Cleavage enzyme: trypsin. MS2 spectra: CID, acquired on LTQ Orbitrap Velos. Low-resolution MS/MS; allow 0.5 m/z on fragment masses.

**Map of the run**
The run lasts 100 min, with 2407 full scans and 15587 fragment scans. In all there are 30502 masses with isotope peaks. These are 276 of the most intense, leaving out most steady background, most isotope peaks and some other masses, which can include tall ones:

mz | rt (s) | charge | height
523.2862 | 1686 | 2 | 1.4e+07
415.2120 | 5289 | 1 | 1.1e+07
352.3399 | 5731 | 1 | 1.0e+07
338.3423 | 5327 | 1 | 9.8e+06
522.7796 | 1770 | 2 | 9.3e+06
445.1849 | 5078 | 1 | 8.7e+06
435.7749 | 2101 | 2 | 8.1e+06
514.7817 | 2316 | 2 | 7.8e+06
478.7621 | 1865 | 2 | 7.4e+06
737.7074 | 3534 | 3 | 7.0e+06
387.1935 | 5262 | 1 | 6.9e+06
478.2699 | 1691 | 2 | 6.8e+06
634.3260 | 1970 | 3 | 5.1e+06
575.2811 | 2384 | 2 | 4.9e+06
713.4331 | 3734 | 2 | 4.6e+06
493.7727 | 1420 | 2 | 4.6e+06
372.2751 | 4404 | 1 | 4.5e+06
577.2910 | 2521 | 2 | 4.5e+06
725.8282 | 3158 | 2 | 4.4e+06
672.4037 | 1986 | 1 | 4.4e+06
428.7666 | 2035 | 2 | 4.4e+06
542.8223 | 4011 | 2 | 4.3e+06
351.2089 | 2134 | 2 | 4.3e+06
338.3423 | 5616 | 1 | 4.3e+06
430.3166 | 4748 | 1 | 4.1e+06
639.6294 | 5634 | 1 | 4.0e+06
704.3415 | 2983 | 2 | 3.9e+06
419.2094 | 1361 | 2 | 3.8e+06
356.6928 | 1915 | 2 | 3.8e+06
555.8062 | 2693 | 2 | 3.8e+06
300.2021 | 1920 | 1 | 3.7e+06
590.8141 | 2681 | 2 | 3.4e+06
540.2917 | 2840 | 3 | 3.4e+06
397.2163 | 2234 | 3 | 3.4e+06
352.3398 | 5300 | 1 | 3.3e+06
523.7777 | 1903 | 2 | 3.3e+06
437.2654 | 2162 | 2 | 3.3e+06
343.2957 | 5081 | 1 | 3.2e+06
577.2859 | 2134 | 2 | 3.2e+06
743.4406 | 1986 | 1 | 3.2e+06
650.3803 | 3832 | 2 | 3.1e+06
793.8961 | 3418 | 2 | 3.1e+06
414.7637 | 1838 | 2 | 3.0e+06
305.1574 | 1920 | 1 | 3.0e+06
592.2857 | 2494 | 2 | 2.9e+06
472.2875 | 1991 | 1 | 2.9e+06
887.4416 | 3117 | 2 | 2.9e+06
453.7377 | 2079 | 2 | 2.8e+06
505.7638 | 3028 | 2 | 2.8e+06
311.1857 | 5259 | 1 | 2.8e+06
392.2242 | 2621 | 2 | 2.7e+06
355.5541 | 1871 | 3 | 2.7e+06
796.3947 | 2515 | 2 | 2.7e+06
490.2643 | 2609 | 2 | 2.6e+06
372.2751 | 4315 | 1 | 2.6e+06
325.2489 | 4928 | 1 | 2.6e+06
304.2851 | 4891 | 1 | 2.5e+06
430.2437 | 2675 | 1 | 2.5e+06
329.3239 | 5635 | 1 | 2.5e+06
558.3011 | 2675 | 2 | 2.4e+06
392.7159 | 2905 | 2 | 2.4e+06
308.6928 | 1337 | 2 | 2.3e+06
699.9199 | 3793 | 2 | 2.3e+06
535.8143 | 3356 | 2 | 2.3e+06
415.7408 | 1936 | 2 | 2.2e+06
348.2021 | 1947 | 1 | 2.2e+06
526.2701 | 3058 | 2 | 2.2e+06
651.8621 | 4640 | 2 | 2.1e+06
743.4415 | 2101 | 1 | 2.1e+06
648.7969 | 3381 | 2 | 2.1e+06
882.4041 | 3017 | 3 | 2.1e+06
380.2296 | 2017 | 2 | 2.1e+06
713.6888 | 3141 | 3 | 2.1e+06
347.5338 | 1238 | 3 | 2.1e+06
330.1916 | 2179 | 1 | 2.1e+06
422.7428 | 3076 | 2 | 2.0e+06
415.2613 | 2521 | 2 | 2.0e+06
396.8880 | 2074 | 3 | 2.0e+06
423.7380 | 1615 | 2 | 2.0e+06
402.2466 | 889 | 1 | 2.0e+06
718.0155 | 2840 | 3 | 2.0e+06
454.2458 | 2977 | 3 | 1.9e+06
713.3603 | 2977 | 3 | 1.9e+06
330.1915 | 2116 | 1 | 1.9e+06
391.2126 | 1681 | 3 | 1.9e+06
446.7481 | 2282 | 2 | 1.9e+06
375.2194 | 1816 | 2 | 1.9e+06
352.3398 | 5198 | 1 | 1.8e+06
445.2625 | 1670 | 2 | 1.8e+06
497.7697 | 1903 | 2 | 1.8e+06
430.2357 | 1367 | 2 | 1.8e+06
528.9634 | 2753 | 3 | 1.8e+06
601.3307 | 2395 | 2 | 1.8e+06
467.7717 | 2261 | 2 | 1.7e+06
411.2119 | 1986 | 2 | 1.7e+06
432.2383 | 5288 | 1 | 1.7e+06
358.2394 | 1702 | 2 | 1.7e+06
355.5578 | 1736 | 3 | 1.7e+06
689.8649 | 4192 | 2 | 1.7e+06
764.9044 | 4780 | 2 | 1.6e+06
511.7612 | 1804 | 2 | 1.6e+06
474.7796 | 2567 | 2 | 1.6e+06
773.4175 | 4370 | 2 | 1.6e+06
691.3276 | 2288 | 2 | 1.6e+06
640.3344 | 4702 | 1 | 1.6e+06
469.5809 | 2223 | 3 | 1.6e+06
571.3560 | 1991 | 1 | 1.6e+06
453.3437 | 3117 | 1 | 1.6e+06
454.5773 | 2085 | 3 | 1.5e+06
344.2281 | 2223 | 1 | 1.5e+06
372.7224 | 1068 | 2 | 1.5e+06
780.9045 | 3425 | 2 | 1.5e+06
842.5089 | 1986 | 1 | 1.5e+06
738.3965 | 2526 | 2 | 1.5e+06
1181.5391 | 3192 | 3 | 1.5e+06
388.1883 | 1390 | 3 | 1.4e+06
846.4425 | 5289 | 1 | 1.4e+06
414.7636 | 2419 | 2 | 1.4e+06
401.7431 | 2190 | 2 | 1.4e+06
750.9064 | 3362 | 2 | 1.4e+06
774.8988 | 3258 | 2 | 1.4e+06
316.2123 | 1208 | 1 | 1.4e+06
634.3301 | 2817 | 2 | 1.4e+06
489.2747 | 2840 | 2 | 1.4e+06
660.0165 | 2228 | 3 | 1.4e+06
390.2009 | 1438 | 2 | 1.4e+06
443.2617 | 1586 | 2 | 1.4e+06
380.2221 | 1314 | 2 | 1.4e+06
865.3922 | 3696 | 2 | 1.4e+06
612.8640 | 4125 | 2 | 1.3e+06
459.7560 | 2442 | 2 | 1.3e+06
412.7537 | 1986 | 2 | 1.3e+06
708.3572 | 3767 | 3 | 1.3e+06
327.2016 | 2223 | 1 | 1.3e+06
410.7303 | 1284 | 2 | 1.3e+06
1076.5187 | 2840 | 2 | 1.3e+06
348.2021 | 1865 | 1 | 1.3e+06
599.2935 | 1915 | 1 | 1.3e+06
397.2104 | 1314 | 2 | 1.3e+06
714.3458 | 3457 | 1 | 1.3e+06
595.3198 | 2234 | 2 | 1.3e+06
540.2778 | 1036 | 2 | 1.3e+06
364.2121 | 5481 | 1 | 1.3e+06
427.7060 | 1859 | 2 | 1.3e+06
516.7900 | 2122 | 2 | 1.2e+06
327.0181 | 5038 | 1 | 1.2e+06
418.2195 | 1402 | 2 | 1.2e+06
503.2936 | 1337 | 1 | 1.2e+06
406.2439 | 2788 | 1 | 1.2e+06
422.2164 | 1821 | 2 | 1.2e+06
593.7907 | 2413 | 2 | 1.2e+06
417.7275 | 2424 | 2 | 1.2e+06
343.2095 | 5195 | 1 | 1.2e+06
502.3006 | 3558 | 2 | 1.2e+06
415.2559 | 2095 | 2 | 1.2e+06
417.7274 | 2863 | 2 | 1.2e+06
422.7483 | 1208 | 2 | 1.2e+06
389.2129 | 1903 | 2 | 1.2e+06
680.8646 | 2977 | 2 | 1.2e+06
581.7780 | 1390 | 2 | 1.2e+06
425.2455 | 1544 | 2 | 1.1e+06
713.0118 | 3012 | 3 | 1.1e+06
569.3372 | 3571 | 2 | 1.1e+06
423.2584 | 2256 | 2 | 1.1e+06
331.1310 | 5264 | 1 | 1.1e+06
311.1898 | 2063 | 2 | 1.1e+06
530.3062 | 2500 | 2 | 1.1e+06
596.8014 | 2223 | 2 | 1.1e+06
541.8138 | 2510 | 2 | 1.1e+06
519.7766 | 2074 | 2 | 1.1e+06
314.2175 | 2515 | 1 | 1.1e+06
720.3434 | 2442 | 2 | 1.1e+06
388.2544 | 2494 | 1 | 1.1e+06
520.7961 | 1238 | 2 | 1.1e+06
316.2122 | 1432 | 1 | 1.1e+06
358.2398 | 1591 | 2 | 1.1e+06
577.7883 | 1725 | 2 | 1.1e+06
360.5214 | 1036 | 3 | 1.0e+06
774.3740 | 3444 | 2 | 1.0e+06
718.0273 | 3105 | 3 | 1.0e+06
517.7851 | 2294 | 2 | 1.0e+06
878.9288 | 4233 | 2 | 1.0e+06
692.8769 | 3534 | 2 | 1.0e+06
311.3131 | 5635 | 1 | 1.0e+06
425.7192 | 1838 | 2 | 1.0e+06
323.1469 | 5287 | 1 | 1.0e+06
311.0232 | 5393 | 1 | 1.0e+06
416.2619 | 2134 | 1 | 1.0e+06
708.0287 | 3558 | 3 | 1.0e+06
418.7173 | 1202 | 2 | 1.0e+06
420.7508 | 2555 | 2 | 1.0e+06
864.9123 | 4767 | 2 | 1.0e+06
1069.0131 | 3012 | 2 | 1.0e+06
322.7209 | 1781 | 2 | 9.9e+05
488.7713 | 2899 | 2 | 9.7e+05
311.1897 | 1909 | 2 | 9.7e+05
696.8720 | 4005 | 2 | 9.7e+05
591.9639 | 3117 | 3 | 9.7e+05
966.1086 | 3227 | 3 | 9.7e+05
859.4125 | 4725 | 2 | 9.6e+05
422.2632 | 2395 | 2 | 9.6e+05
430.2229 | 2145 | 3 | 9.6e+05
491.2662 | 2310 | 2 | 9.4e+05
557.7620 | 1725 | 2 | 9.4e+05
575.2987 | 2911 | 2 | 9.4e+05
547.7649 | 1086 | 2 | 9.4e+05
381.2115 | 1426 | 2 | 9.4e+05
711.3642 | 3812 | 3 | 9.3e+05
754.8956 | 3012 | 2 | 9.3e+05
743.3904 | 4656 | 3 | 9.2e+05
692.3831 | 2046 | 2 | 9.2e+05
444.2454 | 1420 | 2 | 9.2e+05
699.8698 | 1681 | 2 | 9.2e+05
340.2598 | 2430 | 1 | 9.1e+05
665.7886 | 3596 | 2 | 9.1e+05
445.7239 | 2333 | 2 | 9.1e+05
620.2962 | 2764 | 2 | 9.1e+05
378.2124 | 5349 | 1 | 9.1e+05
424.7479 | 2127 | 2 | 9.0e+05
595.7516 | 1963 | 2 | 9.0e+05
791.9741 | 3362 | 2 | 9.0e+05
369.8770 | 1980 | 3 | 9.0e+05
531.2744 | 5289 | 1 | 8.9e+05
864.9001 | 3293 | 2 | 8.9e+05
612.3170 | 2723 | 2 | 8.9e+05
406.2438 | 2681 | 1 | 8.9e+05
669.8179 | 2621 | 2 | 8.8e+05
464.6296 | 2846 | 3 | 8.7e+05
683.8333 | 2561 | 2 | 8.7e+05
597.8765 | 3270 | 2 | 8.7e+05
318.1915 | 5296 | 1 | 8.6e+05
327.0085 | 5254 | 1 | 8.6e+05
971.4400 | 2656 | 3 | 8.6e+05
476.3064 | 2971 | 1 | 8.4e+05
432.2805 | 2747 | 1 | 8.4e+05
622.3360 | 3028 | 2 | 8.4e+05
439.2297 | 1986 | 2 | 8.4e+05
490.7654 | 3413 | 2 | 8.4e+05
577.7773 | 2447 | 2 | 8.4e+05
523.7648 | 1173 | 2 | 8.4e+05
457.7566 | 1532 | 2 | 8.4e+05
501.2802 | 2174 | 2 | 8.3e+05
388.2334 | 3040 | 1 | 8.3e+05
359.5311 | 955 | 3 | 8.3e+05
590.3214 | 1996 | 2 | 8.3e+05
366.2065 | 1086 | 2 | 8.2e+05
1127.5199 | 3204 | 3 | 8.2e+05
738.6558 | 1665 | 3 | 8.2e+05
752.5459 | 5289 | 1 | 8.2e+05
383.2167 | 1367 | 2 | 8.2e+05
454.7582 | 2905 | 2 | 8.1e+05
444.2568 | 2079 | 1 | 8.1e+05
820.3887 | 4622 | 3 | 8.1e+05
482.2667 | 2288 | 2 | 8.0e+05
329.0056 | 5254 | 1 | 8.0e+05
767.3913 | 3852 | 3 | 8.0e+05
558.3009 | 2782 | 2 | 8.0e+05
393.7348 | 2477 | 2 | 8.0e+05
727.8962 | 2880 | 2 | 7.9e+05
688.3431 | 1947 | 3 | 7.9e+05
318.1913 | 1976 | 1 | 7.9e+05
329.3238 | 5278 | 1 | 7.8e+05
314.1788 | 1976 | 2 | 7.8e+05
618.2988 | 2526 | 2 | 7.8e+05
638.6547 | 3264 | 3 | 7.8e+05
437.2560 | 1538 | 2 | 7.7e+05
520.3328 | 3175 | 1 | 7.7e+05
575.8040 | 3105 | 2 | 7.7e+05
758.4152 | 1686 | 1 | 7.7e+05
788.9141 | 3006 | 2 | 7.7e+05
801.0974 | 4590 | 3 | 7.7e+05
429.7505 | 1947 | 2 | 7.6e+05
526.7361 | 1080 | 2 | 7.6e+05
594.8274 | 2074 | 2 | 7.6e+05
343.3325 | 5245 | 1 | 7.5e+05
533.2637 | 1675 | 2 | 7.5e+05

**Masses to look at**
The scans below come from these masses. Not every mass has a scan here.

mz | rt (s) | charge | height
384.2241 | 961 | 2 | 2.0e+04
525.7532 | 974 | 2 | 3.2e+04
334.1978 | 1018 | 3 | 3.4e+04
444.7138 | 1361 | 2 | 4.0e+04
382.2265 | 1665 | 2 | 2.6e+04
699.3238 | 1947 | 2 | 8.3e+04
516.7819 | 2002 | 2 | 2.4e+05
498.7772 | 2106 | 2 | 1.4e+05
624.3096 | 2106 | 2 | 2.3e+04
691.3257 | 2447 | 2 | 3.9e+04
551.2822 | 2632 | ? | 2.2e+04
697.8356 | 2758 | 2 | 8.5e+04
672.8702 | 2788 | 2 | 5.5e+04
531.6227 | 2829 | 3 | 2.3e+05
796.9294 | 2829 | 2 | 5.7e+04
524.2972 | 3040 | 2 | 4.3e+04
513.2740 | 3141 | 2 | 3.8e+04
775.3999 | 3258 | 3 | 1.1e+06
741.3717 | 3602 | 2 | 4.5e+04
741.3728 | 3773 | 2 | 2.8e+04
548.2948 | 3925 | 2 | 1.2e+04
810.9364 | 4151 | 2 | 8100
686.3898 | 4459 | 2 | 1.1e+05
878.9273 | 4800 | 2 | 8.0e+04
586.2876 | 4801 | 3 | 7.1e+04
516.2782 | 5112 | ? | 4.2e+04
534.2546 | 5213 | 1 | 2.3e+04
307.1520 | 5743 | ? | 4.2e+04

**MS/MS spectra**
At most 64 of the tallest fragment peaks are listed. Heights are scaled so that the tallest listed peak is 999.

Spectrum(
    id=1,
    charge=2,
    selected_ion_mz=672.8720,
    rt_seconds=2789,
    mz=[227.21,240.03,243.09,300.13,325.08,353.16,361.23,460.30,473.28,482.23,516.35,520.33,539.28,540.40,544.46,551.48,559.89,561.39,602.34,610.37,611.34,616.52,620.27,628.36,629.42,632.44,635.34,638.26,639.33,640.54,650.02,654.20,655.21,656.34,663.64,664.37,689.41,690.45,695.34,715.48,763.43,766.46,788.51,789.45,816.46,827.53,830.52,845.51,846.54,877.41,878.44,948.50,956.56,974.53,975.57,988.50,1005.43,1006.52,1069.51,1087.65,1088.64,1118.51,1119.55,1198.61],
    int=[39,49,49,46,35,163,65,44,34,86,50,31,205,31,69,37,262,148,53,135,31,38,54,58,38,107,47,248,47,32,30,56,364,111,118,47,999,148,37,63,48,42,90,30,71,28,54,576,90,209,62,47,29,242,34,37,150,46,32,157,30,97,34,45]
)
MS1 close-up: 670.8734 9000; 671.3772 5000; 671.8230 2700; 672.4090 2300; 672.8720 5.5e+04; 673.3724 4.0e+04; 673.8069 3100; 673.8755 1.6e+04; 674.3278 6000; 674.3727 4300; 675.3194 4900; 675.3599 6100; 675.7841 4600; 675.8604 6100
Best match: EQLEGVGATVTLK (prob. 99%)
Matched peaks: 361.23 (y3), 460.30 (y4), 561.39 (y5), 632.44 (y6), 689.41 (y7), 788.51 (y8), 845.51 (y9), 974.53 (y10), 1087.65 (y11), 656.34 (b6), 1198.61 (b12), 243.09 (y2-NH3), 827.53 (y9-H2O), 240.03 (b2-H2O), 353.16 (b3-H2O), 482.23 (b4-H2O), 539.28 (b5-H2O), 638.26 (b6-H2O), 695.34 (b7-H2O), 766.46 (b8-H2O), 628.36 (a6), 663.64 (p-H2O²⁺), 540.40 (b5-H2O+i), 690.45 (y7+i), 789.45 (y8+i), 846.54 (y9+i), 975.57 (y10+i), 1088.64 (y11+i)

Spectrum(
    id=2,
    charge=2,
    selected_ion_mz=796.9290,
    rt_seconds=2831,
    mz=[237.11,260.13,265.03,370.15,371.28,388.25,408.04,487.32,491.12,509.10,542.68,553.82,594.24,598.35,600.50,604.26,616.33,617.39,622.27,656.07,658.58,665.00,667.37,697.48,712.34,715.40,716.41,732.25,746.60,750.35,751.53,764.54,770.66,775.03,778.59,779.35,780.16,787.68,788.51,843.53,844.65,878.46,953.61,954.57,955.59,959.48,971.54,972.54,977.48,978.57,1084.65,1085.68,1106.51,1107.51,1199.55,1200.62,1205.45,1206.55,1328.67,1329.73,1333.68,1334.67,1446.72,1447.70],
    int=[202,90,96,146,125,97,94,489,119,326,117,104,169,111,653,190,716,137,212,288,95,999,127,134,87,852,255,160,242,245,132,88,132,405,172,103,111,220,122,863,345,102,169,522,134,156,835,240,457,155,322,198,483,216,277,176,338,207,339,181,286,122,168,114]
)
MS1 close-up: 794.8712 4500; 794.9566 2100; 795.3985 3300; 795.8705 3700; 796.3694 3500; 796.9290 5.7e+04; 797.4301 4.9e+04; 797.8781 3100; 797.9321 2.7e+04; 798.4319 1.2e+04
Best match: TYEDIQKVEVQLK (prob. 99%)
Matched peaks: 260.13 (y2), 388.25 (y3), 487.32 (y4), 616.33 (y5), 715.40 (y6), 843.53 (y7), 971.54 (y8), 1084.65 (y9), 1199.55 (y10), 600.50 (y10²⁺), 1328.67 (y11), 665.00 (y11²⁺), 746.60 (y12²⁺), 265.03 (b2), 509.10 (b4), 622.27 (b5), 750.35 (b6), 878.46 (b7), 977.48 (b8), 1106.51 (b9), 553.82 (b9²⁺), 1205.45 (b10), 1333.68 (b11), 667.37 (b11²⁺), 1446.72 (b12), 370.15 (y3-H2O), 598.35 (y5-H2O), 954.57 (y8-NH3), 491.12 (b4-H2O), 604.26 (b5-H2O), 732.25 (b6-H2O), 959.48 (b8-H2O), 237.11 (a2), 594.24 (a5), 617.39 (y5+i), 716.41 (y6+i), 751.53 (b6+i), 844.65 (y7+i), 955.59 (y8-NH3+i), 972.54 (y8+i), 978.57 (b8+i), 1085.68 (y9+i), 1107.51 (b9+i), 1200.62 (y10+i), 1206.55 (b10+i), 1329.73 (y11+i), 1334.67 (b11+i), 1447.70 (b12+i)

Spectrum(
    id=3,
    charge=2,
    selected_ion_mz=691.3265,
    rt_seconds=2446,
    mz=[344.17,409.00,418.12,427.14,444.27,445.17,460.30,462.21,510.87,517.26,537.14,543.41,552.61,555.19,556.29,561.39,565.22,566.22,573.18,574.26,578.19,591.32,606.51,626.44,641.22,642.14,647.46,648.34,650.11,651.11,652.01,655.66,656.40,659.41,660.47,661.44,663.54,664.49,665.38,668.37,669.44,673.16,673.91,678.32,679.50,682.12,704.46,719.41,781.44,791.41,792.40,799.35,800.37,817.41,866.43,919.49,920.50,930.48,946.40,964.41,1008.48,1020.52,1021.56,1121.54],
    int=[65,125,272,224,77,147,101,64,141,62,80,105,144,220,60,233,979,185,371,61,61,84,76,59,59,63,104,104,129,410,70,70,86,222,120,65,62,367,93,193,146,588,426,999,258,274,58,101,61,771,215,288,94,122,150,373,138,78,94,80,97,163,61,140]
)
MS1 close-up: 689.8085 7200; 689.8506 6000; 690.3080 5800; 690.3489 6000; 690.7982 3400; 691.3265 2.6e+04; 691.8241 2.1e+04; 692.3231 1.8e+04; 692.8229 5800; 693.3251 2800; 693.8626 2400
Best match: EMTTQLIM(ox)NER (prob. 99%)
Matched peaks: 418.12 (y3), 565.22 (y4), 678.32 (y5), 791.41 (y6), 919.49 (y7), 460.30 (y7²⁺), 1020.52 (y8), 510.87 (y8²⁺), 1121.54 (y9), 561.39 (y9²⁺), 591.32 (b5), 704.46 (b6), 817.41 (b7), 964.41 (b8), 344.17 (b3-H2O), 445.17 (b4-H2O), 573.18 (b5-H2O), 799.35 (b7-H2O), 946.40 (b8-H2O), 566.22 (y4+i), 679.50 (y5+i), 792.40 (y6+i), 920.50 (y7+i), 1021.56 (y8+i)

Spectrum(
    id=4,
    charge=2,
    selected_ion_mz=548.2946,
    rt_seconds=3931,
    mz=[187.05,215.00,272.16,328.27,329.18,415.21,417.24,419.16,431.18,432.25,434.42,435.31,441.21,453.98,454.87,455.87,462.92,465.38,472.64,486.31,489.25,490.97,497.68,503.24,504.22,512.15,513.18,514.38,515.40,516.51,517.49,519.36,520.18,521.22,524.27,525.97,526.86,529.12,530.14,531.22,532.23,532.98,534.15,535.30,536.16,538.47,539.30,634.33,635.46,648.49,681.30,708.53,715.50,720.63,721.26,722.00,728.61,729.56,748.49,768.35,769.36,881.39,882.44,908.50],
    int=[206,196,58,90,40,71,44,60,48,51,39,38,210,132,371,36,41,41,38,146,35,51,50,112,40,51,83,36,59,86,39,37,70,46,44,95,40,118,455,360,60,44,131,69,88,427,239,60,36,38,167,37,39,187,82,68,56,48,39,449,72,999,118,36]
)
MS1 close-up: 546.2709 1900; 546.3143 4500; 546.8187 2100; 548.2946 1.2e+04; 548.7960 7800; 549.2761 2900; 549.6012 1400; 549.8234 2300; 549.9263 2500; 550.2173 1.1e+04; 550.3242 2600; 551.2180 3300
Best match: TIISFDFPR (prob. 99%)
Matched peaks: 272.16 (y2), 419.16 (y3), 534.15 (y4), 681.30 (y5), 768.35 (y6), 881.39 (y7), 441.21 (y7²⁺), 215.00 (b2), 328.27 (b3), 415.21 (b4), 187.05 (a2), 769.36 (y6+i), 882.44 (y7+i)

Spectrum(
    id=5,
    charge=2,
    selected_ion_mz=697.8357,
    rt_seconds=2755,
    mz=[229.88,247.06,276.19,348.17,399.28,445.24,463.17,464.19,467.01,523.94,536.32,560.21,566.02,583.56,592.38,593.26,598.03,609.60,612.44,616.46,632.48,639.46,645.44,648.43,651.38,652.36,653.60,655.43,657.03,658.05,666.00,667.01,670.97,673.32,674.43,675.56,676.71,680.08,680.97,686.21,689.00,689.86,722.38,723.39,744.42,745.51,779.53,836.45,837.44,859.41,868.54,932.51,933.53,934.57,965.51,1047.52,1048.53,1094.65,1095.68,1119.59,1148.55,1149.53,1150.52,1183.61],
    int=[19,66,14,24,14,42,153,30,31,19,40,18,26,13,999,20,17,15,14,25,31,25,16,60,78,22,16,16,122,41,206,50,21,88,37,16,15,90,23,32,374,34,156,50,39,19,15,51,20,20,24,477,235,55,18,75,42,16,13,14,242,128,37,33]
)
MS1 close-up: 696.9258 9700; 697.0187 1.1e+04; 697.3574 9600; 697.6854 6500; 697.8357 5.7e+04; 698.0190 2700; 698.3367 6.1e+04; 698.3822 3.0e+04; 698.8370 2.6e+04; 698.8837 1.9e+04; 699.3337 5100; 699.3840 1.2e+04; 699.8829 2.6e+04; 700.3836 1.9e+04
Best match: (ac)-SMSDPIADFLTR (prob. 99%)
Matched peaks: 276.19 (y2), 536.32 (y4), 651.38 (y5), 722.38 (y6), 932.51 (y8), 467.01 (y8²⁺), 1047.52 (y9), 348.17 (b3), 463.17 (b4), 673.32 (b6), 744.42 (b7), 445.24 (b4-H2O), 689.00 (p-H2O²⁺), 464.19 (b4+i), 652.36 (y5+i), 674.43 (b6+i), 723.39 (y6+i), 745.51 (b7+i), 933.53 (y8+i), 1048.53 (y9+i)

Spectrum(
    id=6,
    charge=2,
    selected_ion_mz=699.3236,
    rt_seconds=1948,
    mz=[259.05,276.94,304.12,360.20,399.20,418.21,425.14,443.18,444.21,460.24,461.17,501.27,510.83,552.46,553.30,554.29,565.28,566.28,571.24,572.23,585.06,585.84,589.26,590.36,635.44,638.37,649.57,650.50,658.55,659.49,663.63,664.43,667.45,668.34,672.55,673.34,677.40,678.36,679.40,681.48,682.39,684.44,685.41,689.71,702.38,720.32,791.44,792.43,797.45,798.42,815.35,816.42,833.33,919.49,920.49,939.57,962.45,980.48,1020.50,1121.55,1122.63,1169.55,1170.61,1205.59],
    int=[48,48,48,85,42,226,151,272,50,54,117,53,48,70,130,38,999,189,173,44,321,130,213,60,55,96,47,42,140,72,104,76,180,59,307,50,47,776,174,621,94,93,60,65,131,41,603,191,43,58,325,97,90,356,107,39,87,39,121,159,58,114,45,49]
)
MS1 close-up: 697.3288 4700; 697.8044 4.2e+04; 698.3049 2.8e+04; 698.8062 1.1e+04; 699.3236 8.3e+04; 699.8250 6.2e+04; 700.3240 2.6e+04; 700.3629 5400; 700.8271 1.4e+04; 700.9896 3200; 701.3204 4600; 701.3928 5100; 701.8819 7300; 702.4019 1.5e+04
Compared with scan 3, the neutral mass is about 15.99 Da heavier. Recurring here: that scan's y4, y5, y6, y7, y7²⁺, y8, y8²⁺ and y9. Moved by the same mass: that scan's b6 to 720.32, b7 to 833.33, b8 to 980.48.
Best match: EM(ox)TTQLIM(ox)NER (prob. 99%)
Matched peaks: 304.12 (y2), 418.21 (y3), 565.28 (y4), 678.36 (y5), 791.44 (y6), 919.49 (y7), 460.24 (y7²⁺), 1020.50 (y8), 510.83 (y8²⁺), 1121.55 (y9), 720.32 (b6), 833.33 (b7), 980.48 (b8), 259.05 (b2-H2O), 360.20 (b3-H2O), 461.17 (b4-H2O), 589.26 (b5-H2O), 702.38 (b6-H2O), 815.35 (b7-H2O), 962.45 (b8-H2O), 1205.59 (b10-H2O), 566.28 (y4+i), 679.40 (y5+i), 792.43 (y6+i), 920.49 (y7+i), 1122.63 (y9+i)

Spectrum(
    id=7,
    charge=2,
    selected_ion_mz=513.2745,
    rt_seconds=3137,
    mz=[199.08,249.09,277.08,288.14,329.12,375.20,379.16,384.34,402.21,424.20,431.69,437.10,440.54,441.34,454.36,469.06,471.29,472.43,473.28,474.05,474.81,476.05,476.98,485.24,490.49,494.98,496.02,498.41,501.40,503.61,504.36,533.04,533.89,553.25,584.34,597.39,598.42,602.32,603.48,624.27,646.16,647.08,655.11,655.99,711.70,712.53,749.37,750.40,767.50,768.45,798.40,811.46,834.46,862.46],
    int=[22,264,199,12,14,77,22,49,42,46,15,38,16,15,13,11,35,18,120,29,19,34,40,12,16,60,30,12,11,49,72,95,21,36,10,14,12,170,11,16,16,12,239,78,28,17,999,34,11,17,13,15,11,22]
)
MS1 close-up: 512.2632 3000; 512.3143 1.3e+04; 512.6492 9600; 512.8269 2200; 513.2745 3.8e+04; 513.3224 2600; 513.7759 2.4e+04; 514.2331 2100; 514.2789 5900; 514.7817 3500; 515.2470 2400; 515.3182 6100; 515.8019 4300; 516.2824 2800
Best match: YLFEANLR (prob. 99%)
Matched peaks: 402.21 (y3), 473.28 (y4), 602.32 (y5), 749.37 (y6), 375.20 (y6²⁺), 862.46 (y7), 277.08 (b2), 424.20 (b3), 553.25 (b4), 249.09 (a2), 504.36 (p-H2O²⁺), 603.48 (y5+i), 750.40 (y6+i)

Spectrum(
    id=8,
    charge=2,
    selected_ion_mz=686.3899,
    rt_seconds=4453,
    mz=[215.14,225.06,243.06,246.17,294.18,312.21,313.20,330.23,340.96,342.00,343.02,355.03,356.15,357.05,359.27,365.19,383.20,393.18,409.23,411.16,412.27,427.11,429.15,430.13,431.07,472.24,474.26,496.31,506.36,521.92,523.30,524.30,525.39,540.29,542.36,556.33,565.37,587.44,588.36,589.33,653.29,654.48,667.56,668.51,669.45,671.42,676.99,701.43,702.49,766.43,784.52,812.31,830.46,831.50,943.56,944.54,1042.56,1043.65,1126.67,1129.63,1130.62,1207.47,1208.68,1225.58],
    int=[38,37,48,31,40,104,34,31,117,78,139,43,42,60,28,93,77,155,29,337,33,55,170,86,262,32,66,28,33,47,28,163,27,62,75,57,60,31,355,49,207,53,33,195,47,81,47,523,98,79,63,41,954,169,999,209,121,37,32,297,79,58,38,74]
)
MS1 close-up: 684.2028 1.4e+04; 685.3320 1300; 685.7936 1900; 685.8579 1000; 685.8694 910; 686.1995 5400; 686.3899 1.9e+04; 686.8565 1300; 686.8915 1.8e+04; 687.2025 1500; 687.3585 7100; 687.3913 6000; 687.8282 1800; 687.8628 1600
Best match: unassigned

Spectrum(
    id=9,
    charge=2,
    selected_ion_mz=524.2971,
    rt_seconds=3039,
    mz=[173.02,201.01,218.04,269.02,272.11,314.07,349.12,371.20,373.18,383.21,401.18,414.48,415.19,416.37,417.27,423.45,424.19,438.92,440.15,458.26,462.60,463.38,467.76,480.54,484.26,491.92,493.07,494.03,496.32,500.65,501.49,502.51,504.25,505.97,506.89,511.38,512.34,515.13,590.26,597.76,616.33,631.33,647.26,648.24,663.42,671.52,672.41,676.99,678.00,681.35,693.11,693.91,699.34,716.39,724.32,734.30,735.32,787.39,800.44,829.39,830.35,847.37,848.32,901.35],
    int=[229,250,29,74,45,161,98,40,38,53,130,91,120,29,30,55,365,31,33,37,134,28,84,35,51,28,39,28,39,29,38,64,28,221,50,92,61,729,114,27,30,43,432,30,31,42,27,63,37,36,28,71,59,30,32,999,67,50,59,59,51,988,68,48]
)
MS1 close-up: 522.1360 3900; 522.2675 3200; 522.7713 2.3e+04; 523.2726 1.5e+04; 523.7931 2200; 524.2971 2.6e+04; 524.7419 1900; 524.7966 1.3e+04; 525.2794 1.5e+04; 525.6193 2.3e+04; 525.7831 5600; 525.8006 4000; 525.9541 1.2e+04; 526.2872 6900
Best match: SLLSGAGLMAK (prob. 99%)
Matched peaks: 218.04 (y2), 349.12 (y3), 590.26 (y6), 647.26 (y7), 734.30 (y8), 847.37 (y9), 424.19 (y9²⁺), 201.01 (b2), 314.07 (b3), 401.18 (b4), 458.26 (b5), 699.34 (b8), 901.35 (b10), 716.39 (y8-H2O), 829.39 (y9-H2O), 415.19 (y9-H2O²⁺), 383.21 (b4-H2O), 440.15 (b5-H2O), 681.35 (b8-H2O), 173.02 (a2), 373.18 (a4), 515.13 (p-H2O²⁺), 648.24 (y7+i), 735.32 (y8+i), 848.32 (y9+i)

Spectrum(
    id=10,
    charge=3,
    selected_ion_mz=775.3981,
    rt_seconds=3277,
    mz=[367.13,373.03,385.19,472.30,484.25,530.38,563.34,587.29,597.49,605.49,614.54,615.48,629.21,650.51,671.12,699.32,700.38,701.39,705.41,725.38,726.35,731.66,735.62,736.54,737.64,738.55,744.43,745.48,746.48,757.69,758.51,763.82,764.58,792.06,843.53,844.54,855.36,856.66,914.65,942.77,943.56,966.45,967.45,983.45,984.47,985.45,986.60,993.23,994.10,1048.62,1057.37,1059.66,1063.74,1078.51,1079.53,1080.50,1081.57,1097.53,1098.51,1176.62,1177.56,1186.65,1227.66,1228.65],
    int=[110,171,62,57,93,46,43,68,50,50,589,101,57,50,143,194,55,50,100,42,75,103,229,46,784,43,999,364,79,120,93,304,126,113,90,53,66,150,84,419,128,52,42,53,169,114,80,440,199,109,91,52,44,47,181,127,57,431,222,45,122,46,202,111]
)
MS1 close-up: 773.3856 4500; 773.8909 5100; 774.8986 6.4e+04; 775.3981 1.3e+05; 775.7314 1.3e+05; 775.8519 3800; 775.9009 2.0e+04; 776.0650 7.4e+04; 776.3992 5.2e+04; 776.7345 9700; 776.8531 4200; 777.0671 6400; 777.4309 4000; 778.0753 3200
Best match: NPQTGDEIEIPASEVPAFKPGK (prob. 99%)
Matched peaks: 744.43 (y7), 373.03 (y7²⁺), 843.53 (y8), 1059.66 (y10), 530.38 (y10²⁺), 1227.66 (y12), 614.54 (y12²⁺), 671.12 (y13²⁺), 735.62 (y14²⁺), 792.06 (y15²⁺), 856.66 (y16²⁺), 942.77 (y18²⁺), 993.23 (y19²⁺), 1057.37 (y20²⁺), 705.41 (y20³⁺), 737.64 (y21³⁺), 855.36 (b8), 984.47 (b9), 1097.53 (b10), 966.45 (b9-H2O), 1079.53 (b10-H2O), 1176.62 (b11-H2O), 745.48 (y7+i), 844.54 (y8+i), 985.45 (b9+i), 1080.50 (b10-H2O+i), 1098.51 (b10+i), 1228.65 (y12+i)

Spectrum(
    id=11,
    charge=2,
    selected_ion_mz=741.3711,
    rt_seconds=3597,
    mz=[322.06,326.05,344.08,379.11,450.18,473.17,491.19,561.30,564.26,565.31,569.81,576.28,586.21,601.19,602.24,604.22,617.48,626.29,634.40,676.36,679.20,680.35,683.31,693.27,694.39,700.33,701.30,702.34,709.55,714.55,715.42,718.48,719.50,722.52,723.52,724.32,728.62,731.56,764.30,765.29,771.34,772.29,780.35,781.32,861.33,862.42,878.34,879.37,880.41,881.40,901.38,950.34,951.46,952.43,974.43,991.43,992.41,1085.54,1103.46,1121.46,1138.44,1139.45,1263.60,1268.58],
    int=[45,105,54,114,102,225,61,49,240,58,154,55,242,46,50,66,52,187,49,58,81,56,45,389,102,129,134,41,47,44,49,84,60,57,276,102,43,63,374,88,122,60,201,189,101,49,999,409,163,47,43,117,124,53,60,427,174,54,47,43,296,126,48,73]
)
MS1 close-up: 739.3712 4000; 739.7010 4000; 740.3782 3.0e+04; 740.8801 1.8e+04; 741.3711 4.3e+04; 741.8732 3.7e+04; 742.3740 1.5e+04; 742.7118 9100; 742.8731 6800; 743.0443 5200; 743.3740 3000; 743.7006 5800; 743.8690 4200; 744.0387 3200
Best match: DVLYLNAENAGFR (prob. 99%)
Matched peaks: 322.06 (y2), 379.11 (y3), 450.18 (y4), 564.26 (y5), 693.27 (y6), 764.30 (y7), 878.34 (y8), 991.43 (y9), 634.40 (y11²⁺), 491.19 (b4), 604.22 (b5), 1103.46 (b10), 861.33 (y8-NH3), 974.43 (y9-NH3), 473.17 (b4-H2O), 586.21 (b5-H2O), 700.33 (b6-H2O), 701.30 (b6-NH3), 771.34 (b7-H2O), 901.38 (b8-NH3), 1085.54 (b10-H2O), 576.28 (a5), 565.31 (y5+i), 694.39 (y6+i), 702.34 (b6-NH3+i), 765.29 (y7+i), 862.42 (y8-NH3+i), 879.37 (y8+i), 992.41 (y9+i)

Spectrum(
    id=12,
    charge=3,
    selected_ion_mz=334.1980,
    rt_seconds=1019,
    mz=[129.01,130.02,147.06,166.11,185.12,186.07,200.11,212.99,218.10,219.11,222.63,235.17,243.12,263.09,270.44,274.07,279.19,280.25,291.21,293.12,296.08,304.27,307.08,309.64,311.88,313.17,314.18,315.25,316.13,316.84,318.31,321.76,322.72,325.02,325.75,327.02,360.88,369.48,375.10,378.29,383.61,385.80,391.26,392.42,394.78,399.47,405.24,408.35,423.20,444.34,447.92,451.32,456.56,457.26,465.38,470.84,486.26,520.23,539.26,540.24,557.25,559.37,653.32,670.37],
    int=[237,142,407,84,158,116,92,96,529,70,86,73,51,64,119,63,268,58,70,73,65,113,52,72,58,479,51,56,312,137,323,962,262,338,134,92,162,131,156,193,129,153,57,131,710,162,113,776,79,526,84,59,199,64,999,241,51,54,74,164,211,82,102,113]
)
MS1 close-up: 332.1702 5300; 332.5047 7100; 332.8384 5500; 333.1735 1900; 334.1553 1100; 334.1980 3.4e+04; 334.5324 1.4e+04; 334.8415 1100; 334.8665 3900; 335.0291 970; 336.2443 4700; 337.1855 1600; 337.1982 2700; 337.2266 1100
Best match: no reliable match

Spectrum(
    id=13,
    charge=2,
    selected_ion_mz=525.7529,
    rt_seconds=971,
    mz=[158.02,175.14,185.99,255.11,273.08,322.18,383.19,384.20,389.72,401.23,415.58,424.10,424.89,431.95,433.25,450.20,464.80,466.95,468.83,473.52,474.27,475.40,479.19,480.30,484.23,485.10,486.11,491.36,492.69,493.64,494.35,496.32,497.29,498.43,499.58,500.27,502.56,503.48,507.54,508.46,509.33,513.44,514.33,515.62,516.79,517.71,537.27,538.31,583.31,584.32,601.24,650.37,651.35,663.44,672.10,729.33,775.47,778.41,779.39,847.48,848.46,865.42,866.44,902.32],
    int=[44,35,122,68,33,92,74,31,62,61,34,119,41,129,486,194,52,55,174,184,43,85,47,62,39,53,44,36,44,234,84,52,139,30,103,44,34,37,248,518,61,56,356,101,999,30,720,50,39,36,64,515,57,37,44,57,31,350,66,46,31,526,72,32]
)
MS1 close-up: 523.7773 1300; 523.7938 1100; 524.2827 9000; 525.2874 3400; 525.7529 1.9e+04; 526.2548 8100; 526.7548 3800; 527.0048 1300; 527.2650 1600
Best match: NASQLSQM(ox)R (prob. 99%)
Matched peaks: 175.14 (y1), 322.18 (y2), 450.20 (y3), 537.27 (y4), 650.37 (y5), 778.41 (y6), 389.72 (y6²⁺), 865.42 (y7), 468.83 (y8²⁺), 185.99 (b2), 273.08 (b3), 401.23 (b4), 514.33 (b5), 601.24 (b6), 729.33 (b7), 847.48 (y7-H2O), 255.11 (b3-H2O), 383.19 (b4-H2O), 496.32 (b5-H2O), 497.29 (b5-NH3), 583.31 (b6-H2O), 433.25 (y7²⁺ or y3-NH3), 516.79 (p-H2O²⁺), 498.43 (b5-NH3+i), 538.31 (y4+i), 651.35 (y5+i), 779.39 (y6+i), 866.44 (y7+i)

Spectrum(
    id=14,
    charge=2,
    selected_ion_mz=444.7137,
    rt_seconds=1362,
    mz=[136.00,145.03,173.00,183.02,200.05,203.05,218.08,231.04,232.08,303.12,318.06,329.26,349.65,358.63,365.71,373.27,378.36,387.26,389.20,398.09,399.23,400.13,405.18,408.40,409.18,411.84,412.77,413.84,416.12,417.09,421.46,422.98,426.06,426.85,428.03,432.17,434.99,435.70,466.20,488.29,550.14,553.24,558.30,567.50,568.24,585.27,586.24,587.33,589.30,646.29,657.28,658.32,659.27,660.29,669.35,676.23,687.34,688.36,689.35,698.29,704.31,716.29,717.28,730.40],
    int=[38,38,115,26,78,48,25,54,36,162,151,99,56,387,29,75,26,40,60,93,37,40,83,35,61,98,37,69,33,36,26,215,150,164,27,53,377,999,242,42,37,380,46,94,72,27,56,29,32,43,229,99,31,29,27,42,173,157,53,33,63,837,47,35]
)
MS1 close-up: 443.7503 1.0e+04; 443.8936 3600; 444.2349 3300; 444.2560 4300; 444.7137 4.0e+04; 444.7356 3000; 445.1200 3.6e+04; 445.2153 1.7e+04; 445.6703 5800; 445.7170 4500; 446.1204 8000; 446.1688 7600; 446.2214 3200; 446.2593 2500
Best match: ATYSYAGR (prob. 99%)
Matched peaks: 232.08 (y2), 303.12 (y3), 466.20 (y4), 553.24 (y5), 716.29 (y6), 358.63 (y6²⁺), 173.00 (b2), 586.24 (b5), 657.28 (b6), 698.29 (y6-H2O), 318.06 (b3-H2O), 405.18 (b4-H2O), 568.24 (b5-H2O), 145.03 (a2), 435.70 (p-H2O²⁺), 136.00 (immonium Y), 587.33 (b5+i), 658.32 (b6+i), 717.28 (y6+i)

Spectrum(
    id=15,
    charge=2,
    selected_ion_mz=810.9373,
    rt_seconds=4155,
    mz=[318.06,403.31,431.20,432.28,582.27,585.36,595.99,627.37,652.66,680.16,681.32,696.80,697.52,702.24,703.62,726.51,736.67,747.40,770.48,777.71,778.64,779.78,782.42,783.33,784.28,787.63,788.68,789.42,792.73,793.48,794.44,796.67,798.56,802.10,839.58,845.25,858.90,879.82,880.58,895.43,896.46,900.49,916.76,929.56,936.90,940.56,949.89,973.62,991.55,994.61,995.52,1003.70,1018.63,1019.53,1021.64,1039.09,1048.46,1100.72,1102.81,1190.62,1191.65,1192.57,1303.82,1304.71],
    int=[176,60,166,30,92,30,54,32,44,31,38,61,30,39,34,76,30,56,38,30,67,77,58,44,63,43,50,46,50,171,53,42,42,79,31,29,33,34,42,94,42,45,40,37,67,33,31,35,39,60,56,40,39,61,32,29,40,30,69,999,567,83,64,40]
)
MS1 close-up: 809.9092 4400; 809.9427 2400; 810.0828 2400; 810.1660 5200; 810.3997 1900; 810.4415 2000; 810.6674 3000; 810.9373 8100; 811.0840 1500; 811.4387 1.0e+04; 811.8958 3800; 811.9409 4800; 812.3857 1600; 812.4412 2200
Best match: GM(ox)LIPVVITVYEDR (prob. 50%); else GM(ox)IIPVVITVYEDR (prob. 50%)
Matched peaks under the best match: 582.27 (y4), 681.32 (y5), 782.42 (y6), 895.43 (y7), 994.61 (y8), 1190.62 (y10), 318.06 (b3), 431.20 (b4), 627.37 (b6), 726.51 (b7), 839.58 (b8), 940.56 (b9), 1021.64 (b10-H2O), 403.31 (a4), 432.28 (b4+i), 896.46 (y7+i), 1191.65 (y10+i)

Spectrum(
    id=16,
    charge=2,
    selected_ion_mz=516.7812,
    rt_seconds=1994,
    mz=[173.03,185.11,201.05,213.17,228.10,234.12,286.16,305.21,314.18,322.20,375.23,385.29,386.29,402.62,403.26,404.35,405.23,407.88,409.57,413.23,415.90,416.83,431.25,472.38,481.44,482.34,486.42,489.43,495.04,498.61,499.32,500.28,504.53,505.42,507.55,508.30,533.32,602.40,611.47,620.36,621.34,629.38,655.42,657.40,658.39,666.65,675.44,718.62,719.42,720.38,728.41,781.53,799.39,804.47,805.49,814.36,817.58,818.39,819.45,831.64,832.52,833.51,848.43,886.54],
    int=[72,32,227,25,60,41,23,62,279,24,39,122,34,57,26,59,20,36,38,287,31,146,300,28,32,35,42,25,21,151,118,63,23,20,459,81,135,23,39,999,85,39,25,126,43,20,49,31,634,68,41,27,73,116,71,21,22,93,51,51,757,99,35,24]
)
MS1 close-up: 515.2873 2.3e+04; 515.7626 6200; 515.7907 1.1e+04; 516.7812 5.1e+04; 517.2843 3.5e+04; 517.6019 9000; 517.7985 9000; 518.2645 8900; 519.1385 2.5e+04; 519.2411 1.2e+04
Best match: AELVSEVASK (prob. 99%)
Matched peaks: 234.12 (y2), 305.21 (y3), 404.35 (y4), 533.32 (y5), 620.36 (y6), 719.42 (y7), 832.52 (y8), 416.83 (y8²⁺), 201.05 (b2), 314.18 (b3), 413.23 (b4), 629.38 (b6), 728.41 (b7), 799.39 (b8), 886.54 (b9), 602.40 (y6-H2O), 482.34 (b5-H2O), 173.03 (a2), 286.16 (a3), 385.29 (a4), 507.55 (p-H2O²⁺), 405.23 (y4+i), 621.34 (y6+i), 720.38 (y7+i), 833.51 (y8+i)

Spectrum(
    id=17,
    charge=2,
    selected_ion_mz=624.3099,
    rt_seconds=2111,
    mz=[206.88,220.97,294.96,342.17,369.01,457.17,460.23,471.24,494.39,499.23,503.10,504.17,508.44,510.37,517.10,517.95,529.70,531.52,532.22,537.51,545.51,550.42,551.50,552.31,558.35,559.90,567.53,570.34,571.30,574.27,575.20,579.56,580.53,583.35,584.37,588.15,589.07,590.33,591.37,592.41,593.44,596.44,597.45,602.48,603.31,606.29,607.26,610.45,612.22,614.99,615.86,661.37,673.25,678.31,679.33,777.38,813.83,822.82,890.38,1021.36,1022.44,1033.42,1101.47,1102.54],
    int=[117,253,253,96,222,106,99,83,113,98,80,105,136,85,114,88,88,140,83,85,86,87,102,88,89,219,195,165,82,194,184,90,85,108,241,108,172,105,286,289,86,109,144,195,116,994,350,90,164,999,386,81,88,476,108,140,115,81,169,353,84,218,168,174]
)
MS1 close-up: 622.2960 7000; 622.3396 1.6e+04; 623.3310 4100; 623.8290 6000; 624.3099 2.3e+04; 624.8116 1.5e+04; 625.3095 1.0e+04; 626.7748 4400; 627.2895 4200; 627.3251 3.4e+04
Best match: LLDEVSSDNKQ (prob. 99%)
Matched peaks: 504.17 (y4), 591.37 (y5), 678.31 (y6), 777.38 (y7), 1021.36 (y9), 342.17 (b3), 471.24 (b4), 570.34 (b5), 1101.47 (b10), 574.27 (y5-NH3), 503.10 (y9-NH3²⁺), 614.99 (p-H2O²⁺), 571.30 (b5+i), 679.33 (y6+i), 1022.44 (y9+i)

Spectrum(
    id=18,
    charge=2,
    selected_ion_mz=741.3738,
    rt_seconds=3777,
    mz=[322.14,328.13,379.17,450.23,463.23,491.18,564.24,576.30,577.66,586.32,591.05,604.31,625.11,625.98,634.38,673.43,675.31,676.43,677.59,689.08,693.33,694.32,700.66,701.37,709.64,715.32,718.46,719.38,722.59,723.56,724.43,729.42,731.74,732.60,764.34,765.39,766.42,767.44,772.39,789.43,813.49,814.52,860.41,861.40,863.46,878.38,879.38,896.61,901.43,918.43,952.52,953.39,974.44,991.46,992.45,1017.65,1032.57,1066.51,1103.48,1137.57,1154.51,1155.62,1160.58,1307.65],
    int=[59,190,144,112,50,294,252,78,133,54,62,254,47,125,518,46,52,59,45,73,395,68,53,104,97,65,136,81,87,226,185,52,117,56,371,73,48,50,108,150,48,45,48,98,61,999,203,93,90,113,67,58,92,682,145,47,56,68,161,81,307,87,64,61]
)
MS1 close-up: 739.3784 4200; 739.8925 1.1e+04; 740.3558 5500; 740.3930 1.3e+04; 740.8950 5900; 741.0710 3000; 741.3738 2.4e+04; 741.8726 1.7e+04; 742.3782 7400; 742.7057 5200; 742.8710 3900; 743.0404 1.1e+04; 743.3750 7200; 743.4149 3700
The same precursor as scan 11, but 3 min later. Shared peaks include scan 11's y3, y4, y5, y6, y7, y8, y9 and y11²⁺.
Best match: DVLYLNAENAGFR (prob. 99%)
Matched peaks: 322.14 (y2), 379.17 (y3), 450.23 (y4), 564.24 (y5), 693.33 (y6), 764.34 (y7), 878.38 (y8), 991.46 (y9), 1154.51 (y10), 577.66 (y10²⁺), 634.38 (y11²⁺), 328.13 (b3), 491.18 (b4), 604.31 (b5), 718.46 (b6), 789.43 (b7), 918.43 (b8), 1032.57 (b9), 1103.48 (b10), 1160.58 (b11), 1307.65 (b12), 675.31 (y6-H2O), 860.41 (y8-H2O), 861.40 (y8-NH3), 974.44 (y9-NH3), 1137.57 (y10-NH3), 586.32 (b5-H2O), 701.37 (b6-NH3), 772.39 (b7-NH3), 901.43 (b8-NH3), 463.23 (a4), 576.30 (a5), 694.32 (y6+i), 719.38 (b6+i), 765.39 (y7+i), 879.38 (y8+i), 992.45 (y9+i), 1155.62 (y10+i)

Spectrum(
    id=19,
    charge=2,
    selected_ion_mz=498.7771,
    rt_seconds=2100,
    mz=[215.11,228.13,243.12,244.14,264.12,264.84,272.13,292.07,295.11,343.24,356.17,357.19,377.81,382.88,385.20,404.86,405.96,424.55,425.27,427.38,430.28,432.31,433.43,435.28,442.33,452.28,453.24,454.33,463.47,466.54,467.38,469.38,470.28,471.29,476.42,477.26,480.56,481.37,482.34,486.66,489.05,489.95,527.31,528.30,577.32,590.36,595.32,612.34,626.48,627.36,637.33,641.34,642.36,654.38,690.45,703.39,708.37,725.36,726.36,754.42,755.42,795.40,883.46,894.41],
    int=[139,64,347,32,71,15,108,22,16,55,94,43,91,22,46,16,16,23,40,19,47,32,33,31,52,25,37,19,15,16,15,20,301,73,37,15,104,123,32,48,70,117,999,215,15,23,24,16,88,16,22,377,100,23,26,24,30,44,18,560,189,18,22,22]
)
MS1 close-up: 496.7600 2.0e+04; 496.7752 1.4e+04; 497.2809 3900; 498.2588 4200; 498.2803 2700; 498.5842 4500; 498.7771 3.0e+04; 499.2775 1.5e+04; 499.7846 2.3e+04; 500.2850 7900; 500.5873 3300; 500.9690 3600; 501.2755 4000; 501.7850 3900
Best match: LELNPSAPR (prob. 99%)
Matched peaks: 272.13 (y2), 343.24 (y3), 430.28 (y4), 527.31 (y5), 264.12 (y5²⁺), 641.34 (y6), 754.42 (y7), 377.81 (y7²⁺), 883.46 (y8), 243.12 (b2), 356.17 (b3), 470.28 (b4), 654.38 (b6), 725.36 (b7), 452.28 (b4-H2O), 453.24 (b4-NH3), 637.33 (b6-NH3), 708.37 (b7-NH3), 215.11 (a2), 489.95 (p-H2O²⁺), 471.29 (b4+i), 528.30 (y5+i), 642.36 (y6+i), 726.36 (b7+i), 755.42 (y7+i)

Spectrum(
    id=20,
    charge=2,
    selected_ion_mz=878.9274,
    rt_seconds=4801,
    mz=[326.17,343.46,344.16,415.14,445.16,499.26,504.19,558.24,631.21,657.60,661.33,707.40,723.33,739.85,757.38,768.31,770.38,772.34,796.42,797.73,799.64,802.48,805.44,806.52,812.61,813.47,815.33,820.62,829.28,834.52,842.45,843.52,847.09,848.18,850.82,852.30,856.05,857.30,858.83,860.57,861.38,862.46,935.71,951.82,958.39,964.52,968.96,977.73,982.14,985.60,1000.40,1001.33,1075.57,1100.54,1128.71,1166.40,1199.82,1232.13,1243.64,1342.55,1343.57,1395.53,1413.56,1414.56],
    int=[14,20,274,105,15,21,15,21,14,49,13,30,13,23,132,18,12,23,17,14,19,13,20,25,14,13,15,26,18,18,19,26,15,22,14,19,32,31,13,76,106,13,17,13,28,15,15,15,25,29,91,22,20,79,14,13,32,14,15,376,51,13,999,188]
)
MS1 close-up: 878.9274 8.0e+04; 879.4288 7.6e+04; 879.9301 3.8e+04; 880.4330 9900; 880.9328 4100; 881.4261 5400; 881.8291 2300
Best match: DVDDLVDDIKDVAPEV (prob. 99%)
Matched peaks: 344.16 (y3), 415.14 (y4), 757.38 (y7), 985.60 (y9), 1199.82 (y11), 558.24 (b5), 772.34 (b7), 1000.40 (b9), 1342.55 (b12), 1413.56 (b13), 707.40 (b13²⁺), 820.62 (b15²⁺), 1001.33 (b9+i), 1343.57 (b12+i), 1414.56 (b13+i)

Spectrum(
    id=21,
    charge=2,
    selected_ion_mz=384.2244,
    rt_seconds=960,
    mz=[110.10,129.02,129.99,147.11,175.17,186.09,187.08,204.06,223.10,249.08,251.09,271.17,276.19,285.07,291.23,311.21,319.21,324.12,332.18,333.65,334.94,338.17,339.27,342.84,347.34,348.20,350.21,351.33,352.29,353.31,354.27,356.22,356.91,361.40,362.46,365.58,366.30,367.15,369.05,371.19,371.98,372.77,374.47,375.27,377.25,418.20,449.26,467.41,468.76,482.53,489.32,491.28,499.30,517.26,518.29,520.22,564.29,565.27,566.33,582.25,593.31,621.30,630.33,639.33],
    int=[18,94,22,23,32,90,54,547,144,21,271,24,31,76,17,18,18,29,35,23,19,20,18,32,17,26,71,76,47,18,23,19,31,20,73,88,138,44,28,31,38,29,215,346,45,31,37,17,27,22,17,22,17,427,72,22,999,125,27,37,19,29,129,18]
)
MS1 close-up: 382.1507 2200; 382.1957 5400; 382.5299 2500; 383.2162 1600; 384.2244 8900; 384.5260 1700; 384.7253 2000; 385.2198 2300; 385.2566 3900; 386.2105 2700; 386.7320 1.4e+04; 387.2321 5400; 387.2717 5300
Best match: HIVVDGK (prob. 99%)
Matched peaks: 147.11 (y1), 204.06 (y2), 418.20 (y4), 517.26 (y5), 630.33 (y6), 251.09 (b2), 350.21 (b3), 449.26 (b4), 564.29 (b5), 621.30 (b6), 129.02 (y1-H2O), 186.09 (y2-H2O), 332.18 (b3-H2O), 223.10 (a2), 375.27 (p-H2O²⁺), 518.29 (y5+i), 565.27 (b5+i)

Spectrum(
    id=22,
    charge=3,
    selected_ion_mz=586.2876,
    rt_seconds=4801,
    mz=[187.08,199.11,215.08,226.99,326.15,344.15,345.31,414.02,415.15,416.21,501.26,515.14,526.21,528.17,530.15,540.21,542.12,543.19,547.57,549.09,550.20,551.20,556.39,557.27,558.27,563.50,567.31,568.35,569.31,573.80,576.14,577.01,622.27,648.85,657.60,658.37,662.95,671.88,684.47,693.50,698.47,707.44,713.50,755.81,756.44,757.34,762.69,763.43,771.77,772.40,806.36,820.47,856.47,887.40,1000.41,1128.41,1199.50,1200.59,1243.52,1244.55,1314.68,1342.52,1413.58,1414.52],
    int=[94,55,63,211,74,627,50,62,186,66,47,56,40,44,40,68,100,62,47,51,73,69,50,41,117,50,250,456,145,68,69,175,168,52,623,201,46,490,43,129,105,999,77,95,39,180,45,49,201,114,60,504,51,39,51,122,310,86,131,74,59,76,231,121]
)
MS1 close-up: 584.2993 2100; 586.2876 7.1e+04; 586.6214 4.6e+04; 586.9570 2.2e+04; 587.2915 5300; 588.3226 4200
Same neutral mass as scan 20, at another charge and at about the same time. Shared peaks include that scan's b12, b13, b13²⁺, b15²⁺, y3, y4, y7 and y11.
Best match: DVDDLVDDIKDVAPEV (prob. 99%)
Matched peaks: 344.15 (y3), 415.15 (y4), 757.34 (y7), 1199.50 (y11), 771.77 (y14²⁺), 215.08 (b2), 558.27 (b5), 887.40 (b8), 1000.41 (b9), 1128.41 (b10), 1243.52 (b11), 622.27 (b11²⁺), 1342.52 (b12), 671.88 (b12²⁺), 1413.58 (b13), 707.44 (b13²⁺), 755.81 (b14²⁺), 820.47 (b15²⁺), 326.15 (y3-H2O), 540.21 (b5-H2O), 662.95 (b12-H2O²⁺), 698.47 (b13-H2O²⁺), 187.08 (a2), 530.15 (a5), 416.21 (y4+i), 1200.59 (y11+i), 1244.55 (b11+i), 1414.52 (b13+i)

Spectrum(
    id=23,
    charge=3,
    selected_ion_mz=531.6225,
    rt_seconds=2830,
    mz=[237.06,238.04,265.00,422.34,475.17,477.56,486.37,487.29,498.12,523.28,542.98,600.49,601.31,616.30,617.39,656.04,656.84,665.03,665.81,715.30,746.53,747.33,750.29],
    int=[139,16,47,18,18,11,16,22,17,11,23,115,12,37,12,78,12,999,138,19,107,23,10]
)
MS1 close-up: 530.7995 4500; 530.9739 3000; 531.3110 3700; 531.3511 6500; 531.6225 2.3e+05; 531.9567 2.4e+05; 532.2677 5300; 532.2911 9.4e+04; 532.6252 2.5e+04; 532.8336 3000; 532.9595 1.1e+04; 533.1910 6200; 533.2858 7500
The same neutral mass as scan 2, in a different charge state and at about the same time. Shared peaks include that scan's b2, b6, y4, y5, y10²⁺, y11²⁺ and y12²⁺.
Best match: TYEDIQKVEVQLK (prob. 99%)
Matched peaks: 487.29 (y4), 616.30 (y5), 542.98 (y9²⁺), 600.49 (y10²⁺), 665.03 (y11²⁺), 746.53 (y12²⁺), 265.00 (b2), 750.29 (b6), 656.04 (y11-H2O²⁺), 237.06 (a2), 617.39 (y5+i)

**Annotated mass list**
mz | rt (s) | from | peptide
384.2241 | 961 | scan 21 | HIVVDGK
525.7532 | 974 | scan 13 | NASQLSQM(ox)R
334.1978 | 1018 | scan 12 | unlabelled
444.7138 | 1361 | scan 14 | ATYSYAGR
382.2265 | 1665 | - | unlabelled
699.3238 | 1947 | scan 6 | EM(ox)TTQLIM(ox)NER
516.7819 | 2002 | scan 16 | AELVSEVASK
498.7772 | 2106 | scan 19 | LELNPSAPR
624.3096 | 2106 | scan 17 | LLDEVSSDNKQ
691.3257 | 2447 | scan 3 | EMTTQLIM(ox)NER
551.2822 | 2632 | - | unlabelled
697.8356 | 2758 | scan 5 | (ac)-SMSDPIADFLTR
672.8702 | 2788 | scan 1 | EQLEGVGATVTLK
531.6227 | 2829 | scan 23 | TYEDIQKVEVQLK
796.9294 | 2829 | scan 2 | TYEDIQKVEVQLK
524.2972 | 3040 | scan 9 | SLLSGAGLMAK
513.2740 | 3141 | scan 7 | YLFEANLR
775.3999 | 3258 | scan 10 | NPQTGDEIEIPASEVPAFKPGK
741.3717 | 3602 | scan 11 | DVLYLNAENAGFR
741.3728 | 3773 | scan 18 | DVLYLNAENAGFR
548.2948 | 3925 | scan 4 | TIISFDFPR
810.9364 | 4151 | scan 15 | GM(ox)LIPVVITVYEDR (I or L uncertain)
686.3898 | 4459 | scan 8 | unlabelled
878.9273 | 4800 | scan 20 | DVDDLVDDIKDVAPEV
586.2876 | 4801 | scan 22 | DVDDLVDDIKDVAPEV
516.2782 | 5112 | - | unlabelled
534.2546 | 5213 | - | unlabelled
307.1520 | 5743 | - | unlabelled